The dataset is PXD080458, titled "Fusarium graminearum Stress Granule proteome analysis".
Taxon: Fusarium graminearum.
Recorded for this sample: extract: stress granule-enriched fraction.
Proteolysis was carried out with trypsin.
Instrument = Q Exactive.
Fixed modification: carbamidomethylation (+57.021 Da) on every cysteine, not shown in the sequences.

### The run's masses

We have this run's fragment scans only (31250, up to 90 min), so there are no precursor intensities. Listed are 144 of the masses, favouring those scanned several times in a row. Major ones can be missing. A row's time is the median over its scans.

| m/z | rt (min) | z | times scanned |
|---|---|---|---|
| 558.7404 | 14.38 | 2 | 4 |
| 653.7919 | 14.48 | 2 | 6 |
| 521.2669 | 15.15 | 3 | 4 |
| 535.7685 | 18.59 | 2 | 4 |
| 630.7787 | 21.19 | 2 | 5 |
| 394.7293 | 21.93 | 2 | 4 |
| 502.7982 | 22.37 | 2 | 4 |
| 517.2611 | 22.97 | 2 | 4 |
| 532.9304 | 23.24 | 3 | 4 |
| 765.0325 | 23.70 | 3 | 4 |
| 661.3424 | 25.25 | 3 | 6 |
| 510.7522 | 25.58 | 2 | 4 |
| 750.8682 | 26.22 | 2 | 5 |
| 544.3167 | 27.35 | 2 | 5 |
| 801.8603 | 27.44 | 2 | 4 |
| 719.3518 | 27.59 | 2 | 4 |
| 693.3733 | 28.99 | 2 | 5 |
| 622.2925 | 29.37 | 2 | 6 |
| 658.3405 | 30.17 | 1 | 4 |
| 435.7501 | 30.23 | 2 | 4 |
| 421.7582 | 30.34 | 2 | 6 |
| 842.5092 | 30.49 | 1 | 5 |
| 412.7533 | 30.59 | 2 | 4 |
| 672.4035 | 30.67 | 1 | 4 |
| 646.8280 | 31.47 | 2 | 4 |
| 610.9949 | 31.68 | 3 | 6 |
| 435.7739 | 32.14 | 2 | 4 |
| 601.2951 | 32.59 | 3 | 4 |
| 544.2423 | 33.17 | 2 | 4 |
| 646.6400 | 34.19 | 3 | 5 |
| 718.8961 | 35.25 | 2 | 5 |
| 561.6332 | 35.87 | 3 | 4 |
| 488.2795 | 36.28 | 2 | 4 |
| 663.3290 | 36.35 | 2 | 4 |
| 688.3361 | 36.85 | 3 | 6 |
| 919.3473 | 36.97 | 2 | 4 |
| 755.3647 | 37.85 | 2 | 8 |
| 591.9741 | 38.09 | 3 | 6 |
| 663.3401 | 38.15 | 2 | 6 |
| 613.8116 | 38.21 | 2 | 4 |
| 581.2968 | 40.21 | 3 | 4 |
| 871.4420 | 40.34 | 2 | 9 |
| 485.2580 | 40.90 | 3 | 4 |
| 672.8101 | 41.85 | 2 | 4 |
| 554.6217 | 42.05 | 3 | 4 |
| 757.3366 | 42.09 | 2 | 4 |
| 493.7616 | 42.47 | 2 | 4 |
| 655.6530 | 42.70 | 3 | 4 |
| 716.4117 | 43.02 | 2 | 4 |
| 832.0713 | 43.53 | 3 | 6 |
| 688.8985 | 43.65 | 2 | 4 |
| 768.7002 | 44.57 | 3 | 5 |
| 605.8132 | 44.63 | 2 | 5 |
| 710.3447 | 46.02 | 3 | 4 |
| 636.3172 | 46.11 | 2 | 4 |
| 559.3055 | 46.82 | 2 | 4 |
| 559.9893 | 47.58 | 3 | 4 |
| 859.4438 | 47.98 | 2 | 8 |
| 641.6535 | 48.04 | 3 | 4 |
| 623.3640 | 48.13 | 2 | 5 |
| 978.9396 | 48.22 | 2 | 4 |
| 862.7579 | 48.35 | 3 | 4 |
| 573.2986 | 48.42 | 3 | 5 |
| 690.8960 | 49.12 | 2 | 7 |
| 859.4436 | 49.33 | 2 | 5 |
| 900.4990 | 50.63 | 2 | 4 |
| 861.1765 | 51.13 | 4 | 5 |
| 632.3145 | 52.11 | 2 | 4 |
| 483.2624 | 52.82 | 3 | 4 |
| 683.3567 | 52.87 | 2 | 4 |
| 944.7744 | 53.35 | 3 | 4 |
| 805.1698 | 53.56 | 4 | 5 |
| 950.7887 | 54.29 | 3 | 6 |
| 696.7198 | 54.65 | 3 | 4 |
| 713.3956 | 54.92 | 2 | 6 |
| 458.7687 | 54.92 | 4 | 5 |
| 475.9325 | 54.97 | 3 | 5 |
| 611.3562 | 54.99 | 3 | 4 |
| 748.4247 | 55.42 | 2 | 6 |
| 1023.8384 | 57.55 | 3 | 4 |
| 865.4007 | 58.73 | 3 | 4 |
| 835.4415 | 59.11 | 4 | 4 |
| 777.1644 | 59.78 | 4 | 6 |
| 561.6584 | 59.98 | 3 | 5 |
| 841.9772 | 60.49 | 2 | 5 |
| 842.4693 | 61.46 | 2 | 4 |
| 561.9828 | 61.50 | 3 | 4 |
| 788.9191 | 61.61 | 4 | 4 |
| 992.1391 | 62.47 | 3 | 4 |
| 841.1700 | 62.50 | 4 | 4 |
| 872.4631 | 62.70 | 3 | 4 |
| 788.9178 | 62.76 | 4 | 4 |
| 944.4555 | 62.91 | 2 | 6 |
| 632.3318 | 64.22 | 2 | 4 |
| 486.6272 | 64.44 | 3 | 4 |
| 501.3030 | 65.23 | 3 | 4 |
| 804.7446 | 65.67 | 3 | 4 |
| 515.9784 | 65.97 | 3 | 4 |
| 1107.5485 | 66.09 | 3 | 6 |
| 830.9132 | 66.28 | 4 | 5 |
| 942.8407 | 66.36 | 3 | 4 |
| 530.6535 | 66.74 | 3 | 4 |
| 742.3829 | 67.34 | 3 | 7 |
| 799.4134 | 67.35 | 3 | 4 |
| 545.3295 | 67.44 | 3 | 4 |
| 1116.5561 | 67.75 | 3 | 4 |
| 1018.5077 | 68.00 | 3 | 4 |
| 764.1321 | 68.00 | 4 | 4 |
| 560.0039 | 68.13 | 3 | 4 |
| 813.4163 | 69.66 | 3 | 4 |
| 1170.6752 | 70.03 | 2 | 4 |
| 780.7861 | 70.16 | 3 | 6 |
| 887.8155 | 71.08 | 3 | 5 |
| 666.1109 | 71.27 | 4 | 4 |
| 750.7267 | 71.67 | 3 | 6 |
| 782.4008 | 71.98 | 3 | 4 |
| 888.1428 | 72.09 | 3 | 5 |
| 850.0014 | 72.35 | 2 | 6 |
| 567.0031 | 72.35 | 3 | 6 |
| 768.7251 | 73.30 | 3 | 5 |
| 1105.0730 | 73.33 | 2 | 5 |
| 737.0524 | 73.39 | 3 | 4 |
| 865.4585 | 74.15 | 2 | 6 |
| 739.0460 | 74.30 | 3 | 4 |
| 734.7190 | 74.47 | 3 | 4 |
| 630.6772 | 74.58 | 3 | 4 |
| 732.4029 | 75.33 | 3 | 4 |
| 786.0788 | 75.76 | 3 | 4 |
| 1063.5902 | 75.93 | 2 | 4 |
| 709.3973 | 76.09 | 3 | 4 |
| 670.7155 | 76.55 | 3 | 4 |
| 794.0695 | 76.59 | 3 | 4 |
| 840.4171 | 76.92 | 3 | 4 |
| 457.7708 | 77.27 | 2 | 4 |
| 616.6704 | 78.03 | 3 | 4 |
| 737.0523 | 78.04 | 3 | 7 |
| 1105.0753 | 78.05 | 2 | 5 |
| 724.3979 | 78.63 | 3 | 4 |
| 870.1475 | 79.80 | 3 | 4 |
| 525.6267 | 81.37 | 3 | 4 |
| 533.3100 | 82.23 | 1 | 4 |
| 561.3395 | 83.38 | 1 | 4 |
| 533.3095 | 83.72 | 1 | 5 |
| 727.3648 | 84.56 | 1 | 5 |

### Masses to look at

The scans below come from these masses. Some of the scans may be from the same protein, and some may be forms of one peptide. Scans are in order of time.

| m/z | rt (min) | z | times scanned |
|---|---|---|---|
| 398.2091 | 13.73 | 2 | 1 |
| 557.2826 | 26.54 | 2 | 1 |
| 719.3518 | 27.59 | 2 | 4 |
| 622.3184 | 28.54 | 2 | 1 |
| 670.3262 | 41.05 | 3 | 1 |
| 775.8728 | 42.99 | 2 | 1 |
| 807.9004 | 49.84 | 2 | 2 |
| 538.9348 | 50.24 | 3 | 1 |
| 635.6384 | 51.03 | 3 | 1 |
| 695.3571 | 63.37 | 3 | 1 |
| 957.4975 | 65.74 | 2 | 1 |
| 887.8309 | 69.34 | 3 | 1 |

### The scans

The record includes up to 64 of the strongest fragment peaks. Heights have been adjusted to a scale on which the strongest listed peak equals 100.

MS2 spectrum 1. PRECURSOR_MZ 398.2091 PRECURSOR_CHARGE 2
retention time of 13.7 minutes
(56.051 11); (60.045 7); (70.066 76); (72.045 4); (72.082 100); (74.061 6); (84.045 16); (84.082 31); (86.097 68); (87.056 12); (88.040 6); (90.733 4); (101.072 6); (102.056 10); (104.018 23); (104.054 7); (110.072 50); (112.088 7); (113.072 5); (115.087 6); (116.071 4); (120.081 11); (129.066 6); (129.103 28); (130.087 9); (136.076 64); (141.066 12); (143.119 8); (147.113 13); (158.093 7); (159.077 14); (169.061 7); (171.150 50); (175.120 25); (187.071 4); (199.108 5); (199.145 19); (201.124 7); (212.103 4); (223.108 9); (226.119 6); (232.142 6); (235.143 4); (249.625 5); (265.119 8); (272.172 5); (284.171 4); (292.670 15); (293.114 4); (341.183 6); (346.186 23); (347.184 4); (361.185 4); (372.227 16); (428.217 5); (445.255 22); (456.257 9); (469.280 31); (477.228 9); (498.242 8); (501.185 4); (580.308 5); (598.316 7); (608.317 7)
Candidate: unidentified

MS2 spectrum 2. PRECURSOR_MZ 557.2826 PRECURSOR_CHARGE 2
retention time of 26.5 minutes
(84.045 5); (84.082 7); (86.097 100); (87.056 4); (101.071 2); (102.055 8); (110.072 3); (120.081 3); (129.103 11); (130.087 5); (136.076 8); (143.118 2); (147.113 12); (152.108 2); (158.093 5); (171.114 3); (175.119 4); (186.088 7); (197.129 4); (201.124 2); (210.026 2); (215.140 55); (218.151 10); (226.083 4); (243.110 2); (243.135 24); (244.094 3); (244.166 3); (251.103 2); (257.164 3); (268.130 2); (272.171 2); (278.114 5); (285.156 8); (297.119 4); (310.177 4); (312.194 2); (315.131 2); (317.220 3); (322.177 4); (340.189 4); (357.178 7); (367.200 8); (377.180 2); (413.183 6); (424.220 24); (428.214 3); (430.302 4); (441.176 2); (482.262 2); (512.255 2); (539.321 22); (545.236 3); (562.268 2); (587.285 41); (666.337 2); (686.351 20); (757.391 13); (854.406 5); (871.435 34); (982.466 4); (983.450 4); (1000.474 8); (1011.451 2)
Candidate: LENAVYGGYK (99%)
Annotated peaks: 84.045: immonium E-H2O; 84.082: immonium K-NH3; 86.097: immonium L/I; 87.056: immonium N; 102.055: immonium E; 129.103: y1-H2O; 130.087: y1-NH3; 136.076: immonium Y; 143.118: int AV-CO; 147.113: y1; 158.093: int NA-CO; 171.114: int AV; 186.088: int NA; 215.140: a2; 226.083: int EN-H2O; 243.135: b2; 244.094: int EN; 278.114: int YGG; 285.156: int NAV; 297.119: int ENA-H2O; 310.177: y2; 315.131: int ENA; 357.178: b3; 367.200: y3; 377.180: int VYGG; 424.220: y4; 428.214: b4; 441.176: int YGGY; 587.285: y5; 686.351: y6; 757.391: y7; 854.406: y8-NH3; 871.435: y8; 982.466: y9-H2O; 983.450: y9-NH3; 1000.474: y9

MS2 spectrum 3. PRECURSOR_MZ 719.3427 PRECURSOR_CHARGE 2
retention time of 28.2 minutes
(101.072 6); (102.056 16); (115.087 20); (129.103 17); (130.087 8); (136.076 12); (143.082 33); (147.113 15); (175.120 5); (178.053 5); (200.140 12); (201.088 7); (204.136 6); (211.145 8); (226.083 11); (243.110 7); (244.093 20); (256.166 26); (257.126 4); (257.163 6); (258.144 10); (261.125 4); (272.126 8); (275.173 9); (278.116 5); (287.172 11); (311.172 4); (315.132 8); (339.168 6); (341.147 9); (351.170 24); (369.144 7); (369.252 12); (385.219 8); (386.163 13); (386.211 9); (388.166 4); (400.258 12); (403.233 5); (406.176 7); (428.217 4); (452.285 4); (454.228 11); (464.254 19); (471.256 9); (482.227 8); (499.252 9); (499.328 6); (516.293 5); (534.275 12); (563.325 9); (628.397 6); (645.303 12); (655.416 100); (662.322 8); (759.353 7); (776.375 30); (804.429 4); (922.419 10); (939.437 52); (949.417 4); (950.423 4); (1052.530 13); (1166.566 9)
Candidate: AAENIYNQMQQK (99%)
Annotated peaks: 101.072: immonium Q; 102.056: immonium E; 115.087: a2; 129.103: y1-H2O; 130.087: y1-NH3; 136.076: immonium Y; 143.082: b2; 147.113: y1; 201.088: int AE; 226.083: int EN-H2O; 243.110: int NQ; 244.093: int EN; 257.126: int QQ; 257.163: y2-H2O; 258.144: y2-NH3; 272.126: b3; 275.173: y2; 278.116: int YN; 315.132: int AEN; 369.144: b4-NH3; 385.219: y3-H2O; 386.163: b4; 386.211: y3-NH3; 388.166: int QMQ; 403.233: y3; 406.176: int YNQ; 428.217: int AENI; 471.256: a5; 482.227: b5-NH3; 499.252: b5; 534.275: y4; 645.303: y5-NH3; 662.322: b6; 759.353: y6-NH3; 776.375: y6; 922.419: y7-NH3; 939.437: y7; 1052.530: y8; 1166.566: y9

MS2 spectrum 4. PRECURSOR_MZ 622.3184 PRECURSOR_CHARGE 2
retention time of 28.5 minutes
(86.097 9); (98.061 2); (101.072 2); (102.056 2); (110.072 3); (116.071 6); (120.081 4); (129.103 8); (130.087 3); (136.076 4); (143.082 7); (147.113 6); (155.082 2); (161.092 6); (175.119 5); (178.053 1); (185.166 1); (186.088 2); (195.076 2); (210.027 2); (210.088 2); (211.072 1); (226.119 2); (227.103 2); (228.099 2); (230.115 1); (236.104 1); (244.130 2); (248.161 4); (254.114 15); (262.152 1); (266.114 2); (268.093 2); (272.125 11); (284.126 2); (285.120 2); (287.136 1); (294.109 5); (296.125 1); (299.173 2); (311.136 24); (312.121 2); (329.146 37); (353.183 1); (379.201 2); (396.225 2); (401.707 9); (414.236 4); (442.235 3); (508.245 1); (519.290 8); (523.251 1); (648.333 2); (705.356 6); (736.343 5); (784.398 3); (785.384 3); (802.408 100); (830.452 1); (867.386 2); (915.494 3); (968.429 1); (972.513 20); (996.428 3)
Candidate: no peptide assigned

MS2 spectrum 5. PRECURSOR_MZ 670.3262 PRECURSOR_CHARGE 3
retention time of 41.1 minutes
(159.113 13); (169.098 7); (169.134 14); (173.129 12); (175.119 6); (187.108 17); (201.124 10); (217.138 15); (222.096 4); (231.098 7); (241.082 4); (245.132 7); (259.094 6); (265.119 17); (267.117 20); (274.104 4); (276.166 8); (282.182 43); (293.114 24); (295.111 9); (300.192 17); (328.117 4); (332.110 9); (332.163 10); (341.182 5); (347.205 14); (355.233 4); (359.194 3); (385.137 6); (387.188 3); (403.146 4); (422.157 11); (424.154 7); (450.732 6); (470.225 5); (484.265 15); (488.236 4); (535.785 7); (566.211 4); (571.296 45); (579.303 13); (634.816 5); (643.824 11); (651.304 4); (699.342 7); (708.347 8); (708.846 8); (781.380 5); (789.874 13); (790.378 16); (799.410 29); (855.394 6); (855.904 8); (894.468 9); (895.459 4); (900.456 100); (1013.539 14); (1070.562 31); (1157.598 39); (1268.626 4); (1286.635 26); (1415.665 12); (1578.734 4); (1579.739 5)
Candidate: VSLMYEESGITEVSHATR (99%)
Annotated peaks: 159.113: a2; 169.098: b2-H2O; 173.129: int SL-CO; 175.119: y1; 187.108: b2; 201.124: int SL; 217.138: int LM-CO; 231.098: int TE; 241.082: int EE-H2O; 245.132: int LM; 259.094: int EE; 265.119: int YE-CO; 267.117: int MY-CO; 274.104: int ESG; 276.166: y2; 282.182: b3-H2O; 293.114: int YE; 295.111: int MY; 300.192: b3; 332.163: int SLM; 347.205: y3; 359.194: int SGIT; 387.188: int ESGI; 403.146: int EESG; 422.157: int YEE; 424.154: int MYE; 450.732: y8²⁺; 484.265: y4; 535.785: y10²⁺; 571.296: y5; 579.303: y11²⁺; 634.816: y12-H2O²⁺; 643.824: y12²⁺; 699.342: y13-H2O²⁺; 708.347: y13²⁺; 708.846: y13²⁺ isotope; 789.874: y14²⁺; 790.378: y14²⁺ isotope; 799.410: y7; 855.394: y15²⁺; 900.456: y8; 1013.539: y9; 1070.562: y10; 1157.598: y11; 1268.626: y12-H2O; 1286.635: y12; 1415.665: y13; 1578.734: y14; 1579.739: y14 isotope

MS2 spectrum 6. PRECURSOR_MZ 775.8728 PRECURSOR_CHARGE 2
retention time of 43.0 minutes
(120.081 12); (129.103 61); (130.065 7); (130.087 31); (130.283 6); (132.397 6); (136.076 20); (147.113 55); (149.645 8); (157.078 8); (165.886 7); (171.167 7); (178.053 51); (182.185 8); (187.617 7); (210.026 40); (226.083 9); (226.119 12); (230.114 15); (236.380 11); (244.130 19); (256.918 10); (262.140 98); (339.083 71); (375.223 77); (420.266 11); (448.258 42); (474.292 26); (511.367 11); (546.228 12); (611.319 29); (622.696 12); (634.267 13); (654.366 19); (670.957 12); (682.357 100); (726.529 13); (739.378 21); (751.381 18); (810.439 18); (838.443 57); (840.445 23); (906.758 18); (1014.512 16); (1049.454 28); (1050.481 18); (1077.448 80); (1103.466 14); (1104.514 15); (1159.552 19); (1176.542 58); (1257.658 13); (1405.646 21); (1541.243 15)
Candidate: QKYDTDYYVLDK (90%)
Annotated peaks: 129.103: y1-H2O; 130.087: y1-NH3; 136.076: immonium Y; 147.113: y1; 244.130: y2-H2O; 262.140: y2; 375.223: y3; 474.292: y4; 1049.454: a8; 1077.448: b8; 1405.646: y11-NH3

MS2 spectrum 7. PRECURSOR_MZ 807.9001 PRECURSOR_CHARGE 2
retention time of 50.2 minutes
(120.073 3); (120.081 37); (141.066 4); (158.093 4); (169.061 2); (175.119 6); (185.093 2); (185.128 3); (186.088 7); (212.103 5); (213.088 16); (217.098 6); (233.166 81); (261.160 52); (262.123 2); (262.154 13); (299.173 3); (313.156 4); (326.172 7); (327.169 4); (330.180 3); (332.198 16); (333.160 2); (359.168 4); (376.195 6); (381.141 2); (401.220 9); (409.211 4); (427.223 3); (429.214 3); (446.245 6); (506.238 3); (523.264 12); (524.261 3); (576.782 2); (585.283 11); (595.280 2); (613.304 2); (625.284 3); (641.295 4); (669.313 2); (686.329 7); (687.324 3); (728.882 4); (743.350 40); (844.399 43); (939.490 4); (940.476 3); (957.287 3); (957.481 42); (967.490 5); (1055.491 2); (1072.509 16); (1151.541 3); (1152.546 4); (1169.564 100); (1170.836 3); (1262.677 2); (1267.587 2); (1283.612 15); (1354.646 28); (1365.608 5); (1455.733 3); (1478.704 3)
Candidate: FIANPDLTGYFNSR (99%)
Annotated peaks: 120.081: immonium F; 158.093: y1-NH3; 175.119: y1; 185.093: int PD-CO; 185.128: int IA; 186.088: int AN; 212.103: int NP; 213.088: int PD; 233.166: a2; 261.160: b2; 262.154: y2; 299.173: int IAN; 326.172: int PDL; 332.198: b3; 359.168: y3-NH3; 376.195: y3; 427.223: int PDLT; 429.214: b4-NH3; 446.245: b4; 506.238: y4-NH3; 523.264: y4; 585.283: y10²⁺; 641.295: b6-NH3; 669.313: y12-NH3²⁺; 686.329: y5; 743.350: y6; 844.399: y7; 957.481: y8; 1055.491: y9-NH3; 1072.509: y9; 1152.546: y10-NH3; 1169.564: y10; 1283.612: y11; 1354.646: y12

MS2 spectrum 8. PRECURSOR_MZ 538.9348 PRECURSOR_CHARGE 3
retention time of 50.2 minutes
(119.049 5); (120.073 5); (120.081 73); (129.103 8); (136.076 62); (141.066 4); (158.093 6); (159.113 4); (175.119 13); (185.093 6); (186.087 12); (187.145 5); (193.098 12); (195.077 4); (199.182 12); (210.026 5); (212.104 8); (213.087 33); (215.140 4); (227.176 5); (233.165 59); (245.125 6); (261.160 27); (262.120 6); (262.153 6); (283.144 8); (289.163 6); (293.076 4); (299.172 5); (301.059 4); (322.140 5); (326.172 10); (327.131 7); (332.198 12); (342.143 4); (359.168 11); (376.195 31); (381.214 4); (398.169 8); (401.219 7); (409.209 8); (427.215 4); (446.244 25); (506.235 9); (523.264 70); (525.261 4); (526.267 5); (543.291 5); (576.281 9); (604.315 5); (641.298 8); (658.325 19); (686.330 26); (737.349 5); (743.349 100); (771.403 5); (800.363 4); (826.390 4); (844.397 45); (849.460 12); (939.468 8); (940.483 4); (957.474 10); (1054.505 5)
The same neutral mass as scan 7, at another charge and at about the same time. Shared peaks include scan 7's y1, y2, y3, y4, y5, y6, y7 and y8.
Candidate: FIANPDLTGYFNSR (99%)
Annotated peaks: 120.081: immonium F; 136.076: immonium Y; 158.093: y1-NH3; 175.119: y1; 185.093: int PD-CO; 186.087: int AN; 187.145: int LT-CO; 212.104: int NP; 213.087: int PD; 215.140: int LT; 233.165: a2; 245.125: y2-NH3; 261.160: b2; 262.120: int FN; 262.153: y2; 283.144: int ANP; 299.172: int IAN; 322.140: int TGY; 326.172: int PDL; 327.131: int NPD; 332.198: b3; 359.168: y3-NH3; 376.195: y3; 398.169: int ANPD; 446.244: b4; 506.235: y4-NH3; 523.264: y4; 526.267: b5-NH3; 543.291: b5; 576.281: y10-H2O²⁺; 641.298: b6-NH3; 658.325: b6; 686.330: y5; 743.349: y6; 771.403: b7; 826.390: y7-H2O; 844.397: y7; 939.468: y8-H2O; 957.474: y8; 1054.505: y9-H2O

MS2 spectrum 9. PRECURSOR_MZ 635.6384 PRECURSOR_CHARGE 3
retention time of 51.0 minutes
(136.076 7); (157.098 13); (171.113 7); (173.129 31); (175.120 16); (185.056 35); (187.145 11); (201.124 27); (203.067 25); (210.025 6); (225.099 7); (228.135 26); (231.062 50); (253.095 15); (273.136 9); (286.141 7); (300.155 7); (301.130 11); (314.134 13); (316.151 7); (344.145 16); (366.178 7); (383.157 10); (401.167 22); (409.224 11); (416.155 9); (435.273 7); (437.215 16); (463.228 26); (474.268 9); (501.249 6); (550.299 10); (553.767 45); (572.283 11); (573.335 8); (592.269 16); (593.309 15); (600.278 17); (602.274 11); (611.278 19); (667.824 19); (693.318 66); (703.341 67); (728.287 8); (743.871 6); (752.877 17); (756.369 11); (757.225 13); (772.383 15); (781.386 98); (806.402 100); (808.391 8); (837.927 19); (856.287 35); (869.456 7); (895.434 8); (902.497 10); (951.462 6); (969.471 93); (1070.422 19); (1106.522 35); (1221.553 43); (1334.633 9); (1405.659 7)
Candidate: DDLGVALDHYLTENSSR (99%)
Annotated peaks: 136.076: immonium Y; 157.098: int GV; 171.113: int LG; 175.120: y1; 203.067: a2; 225.099: int DH-CO; 228.135: int GVA; 231.062: b2; 253.095: int DH; 273.136: int HY-CO; 286.141: int DLG; 300.155: int ALD; 301.130: int HY; 316.151: a3; 344.145: b3; 366.178: int LDH; 383.157: b4-H2O; 401.167: b4; 416.155: int DHY; 437.215: int ALDH; 463.228: y4; 553.767: y9²⁺; 592.269: y5; 602.274: y10-H2O²⁺; 611.278: y10²⁺; 667.824: y11²⁺; 693.318: y6; 703.341: y12²⁺; 743.871: y13-H2O²⁺; 752.877: y13²⁺; 772.383: y14-H2O²⁺; 781.386: y14²⁺; 806.402: y7; 837.927: y15²⁺; 895.434: y16²⁺; 951.462: y8-H2O; 969.471: y8; 1106.522: y9; 1221.553: y10; 1334.633: y11; 1405.659: y12

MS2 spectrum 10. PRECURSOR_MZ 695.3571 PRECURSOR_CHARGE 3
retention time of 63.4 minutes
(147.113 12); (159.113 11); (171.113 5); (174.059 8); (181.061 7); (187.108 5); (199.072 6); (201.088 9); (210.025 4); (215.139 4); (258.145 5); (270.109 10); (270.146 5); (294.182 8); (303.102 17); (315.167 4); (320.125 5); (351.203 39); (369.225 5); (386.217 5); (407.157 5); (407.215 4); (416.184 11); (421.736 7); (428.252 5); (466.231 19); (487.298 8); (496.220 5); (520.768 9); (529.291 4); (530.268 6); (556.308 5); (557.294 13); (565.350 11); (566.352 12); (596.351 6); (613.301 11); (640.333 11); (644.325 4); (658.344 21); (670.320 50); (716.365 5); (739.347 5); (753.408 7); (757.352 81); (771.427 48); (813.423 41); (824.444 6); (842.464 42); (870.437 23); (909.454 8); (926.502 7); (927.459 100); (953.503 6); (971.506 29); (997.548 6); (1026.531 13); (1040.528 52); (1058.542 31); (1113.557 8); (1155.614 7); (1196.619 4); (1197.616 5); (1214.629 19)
Candidate: KGELETLAESVGLSGFDGFK (99%)
Annotated peaks: 147.113: y1; 159.113: int SV-CO; 171.113: int GL; 187.108: int SV; 201.088: int AE; 215.139: int TL; 258.145: int GLS; 270.146: b5-H2O²⁺; 294.182: y2; 315.167: b3; 320.125: int GFD; 351.203: y3; 386.217: b7²⁺; 407.157: int SGFD; 421.736: b8²⁺; 428.252: b4; 466.231: y4; 520.768: b10-H2O²⁺; 557.294: b5; 613.301: y5; 640.333: b6-H2O; 658.344: b6; 670.320: y6; 739.347: y7-H2O; 757.352: y7; 771.427: b7; 842.464: b8; 870.437: y8; 909.454: y9-H2O; 927.459: y9; 953.503: b9-H2O; 971.506: b9; 1026.531: y10; 1040.528: b10-H2O; 1058.542: b10; 1113.557: y11; 1196.619: b12-H2O; 1197.616: b12-H2O isotope; 1214.629: b12

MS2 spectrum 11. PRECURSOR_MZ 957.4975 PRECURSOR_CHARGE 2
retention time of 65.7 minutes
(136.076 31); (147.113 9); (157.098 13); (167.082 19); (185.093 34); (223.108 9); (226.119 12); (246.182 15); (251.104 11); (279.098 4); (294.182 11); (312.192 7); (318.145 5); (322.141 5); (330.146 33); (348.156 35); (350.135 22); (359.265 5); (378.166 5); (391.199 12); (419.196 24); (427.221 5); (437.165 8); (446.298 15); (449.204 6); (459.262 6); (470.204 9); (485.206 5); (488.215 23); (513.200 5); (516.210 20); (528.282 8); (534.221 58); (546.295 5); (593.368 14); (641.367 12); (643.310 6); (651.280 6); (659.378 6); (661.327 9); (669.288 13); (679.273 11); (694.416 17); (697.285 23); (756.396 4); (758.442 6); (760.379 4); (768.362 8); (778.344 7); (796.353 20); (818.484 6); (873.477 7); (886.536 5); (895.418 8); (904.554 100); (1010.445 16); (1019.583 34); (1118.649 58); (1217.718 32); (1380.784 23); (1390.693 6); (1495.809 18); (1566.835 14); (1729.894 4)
Candidate: PSYADYVVDPLTFSIVK (99%)
Annotated peaks: 136.076: immonium Y; 147.113: y1; 157.098: a2; 167.082: b2-H2O; 185.093: b2; 223.108: int SY-CO; 246.182: y2; 251.104: int SY; 279.098: int DY; 294.182: int PLT-H2O; 312.192: int PLT; 322.141: int SYA; 330.146: b3-H2O; 348.156: b3; 350.135: int YAD; 359.265: y3; 378.166: int DYV; 391.199: a4; 419.196: b4; 427.221: int DPLT; 437.165: int SYAD; 446.298: y4; 449.204: int ADYV; 459.262: int PLTF; 513.200: int YADY; 516.210: b5-H2O; 534.221: b5; 546.295: int PLTFS; 593.368: y5; 659.378: int PLTFSI; 669.288: a6; 679.273: b6-H2O; 694.416: y6; 697.285: b6; 768.362: a7; 778.344: b7-H2O; 796.353: b7; 886.536: y8-H2O; 895.418: b8; 904.554: y8; 1010.445: b9; 1019.583: y9; 1118.649: y10; 1217.718: y11; 1380.784: y12; 1495.809: y13; 1566.835: y14

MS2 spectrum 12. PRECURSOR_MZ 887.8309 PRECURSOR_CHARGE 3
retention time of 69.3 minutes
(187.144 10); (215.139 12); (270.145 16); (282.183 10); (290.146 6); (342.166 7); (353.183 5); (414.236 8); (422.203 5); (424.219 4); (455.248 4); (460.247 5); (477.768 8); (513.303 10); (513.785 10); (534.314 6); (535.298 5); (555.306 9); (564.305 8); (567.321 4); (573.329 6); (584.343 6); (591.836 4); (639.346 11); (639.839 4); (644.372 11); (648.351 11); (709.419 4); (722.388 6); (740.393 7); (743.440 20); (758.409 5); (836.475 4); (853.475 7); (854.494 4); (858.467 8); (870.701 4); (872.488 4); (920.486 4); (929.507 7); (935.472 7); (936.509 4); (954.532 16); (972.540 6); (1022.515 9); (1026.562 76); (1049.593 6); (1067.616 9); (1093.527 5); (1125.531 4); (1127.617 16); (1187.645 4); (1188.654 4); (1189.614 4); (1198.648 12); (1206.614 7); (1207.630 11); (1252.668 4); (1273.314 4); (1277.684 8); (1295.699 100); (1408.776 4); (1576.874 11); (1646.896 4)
Candidate: TLAQVASSITLPALPATPADVALAVDR (99%)
Annotated peaks: 187.144: a2; 215.139: b2; 270.145: int PAT; 282.183: int LPA; 290.146: y2; 414.236: b4; 460.247: y4; 513.303: b5; 513.785: y10²⁺; 555.306: y11-H2O²⁺; 564.305: y11²⁺; 567.321: b6-NH3; 573.329: y5; 584.343: b6; 639.346: y13-H2O²⁺; 639.839: y13-NH3²⁺; 644.372: y6; 648.351: y13²⁺; 740.393: b8-H2O; 743.440: y7; 758.409: b8; 836.475: y17-H2O²⁺; 853.475: b9-H2O; 858.467: y8; 929.507: y9; 954.532: b10-H2O; 972.540: b10; 1026.562: y10; 1067.616: b11-H2O; 1127.617: y11; 1188.654: y24²⁺; 1198.648: y12; 1277.684: y13-H2O; 1295.699: y13; 1408.776: y14; 1576.874: y16

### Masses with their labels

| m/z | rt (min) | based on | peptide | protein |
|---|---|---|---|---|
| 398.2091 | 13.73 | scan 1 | unknown | - |
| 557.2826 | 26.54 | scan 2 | LENAVYGGYK | Cytochrome P450 (A0A4E9DU91) |
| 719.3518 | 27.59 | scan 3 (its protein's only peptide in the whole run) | AAENIYNQMQQK | Queuosine 5'-phosphate N-glycosylase/hydrolase (A0A2H3FH25) (rests on one peptide) |
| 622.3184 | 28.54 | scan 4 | unknown | - |
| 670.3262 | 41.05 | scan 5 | VSLMYEESGITEVSHATR | Cytochrome P450 (A0A4E9DU91) |
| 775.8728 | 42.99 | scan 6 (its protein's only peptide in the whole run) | QKYDTDYYVLDK | Probable aspartate--tRNA ligase, cytoplasmic (A0A2H3HP75) (rests on one peptide) |
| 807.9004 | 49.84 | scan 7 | FIANPDLTGYFNSR | Cytochrome P450 (A0A4E9DU91) |
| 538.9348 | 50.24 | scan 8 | FIANPDLTGYFNSR | Cytochrome P450 (A0A4E9DU91) |
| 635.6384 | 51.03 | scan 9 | DDLGVALDHYLTENSSR | Cytochrome P450 (A0A4E9DU91) |
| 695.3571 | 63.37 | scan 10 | KGELETLAESVGLSGFDGFK | Cytochrome P450 (A0A4E9DU91) |
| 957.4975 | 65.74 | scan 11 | PSYADYVVDPLTFSIVK | Cytochrome P450 (A0A4E9DU91) |
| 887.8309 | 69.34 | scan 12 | TLAQVASSITLPALPATPADVALAVDR | Cytochrome P450 (A0A4E9DU91) |

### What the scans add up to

- Scans 2, 5, 7, 8, 9, 10, 11 and 12: 7 peptides of Cytochrome P450 (FUG_LOCUS179107, A0A4E9DU91, Gibberella zeae). These scans cover residues 682-701, 703-733, 789-815, 824-841, 940-956 and 982-991 of its 1012 residues.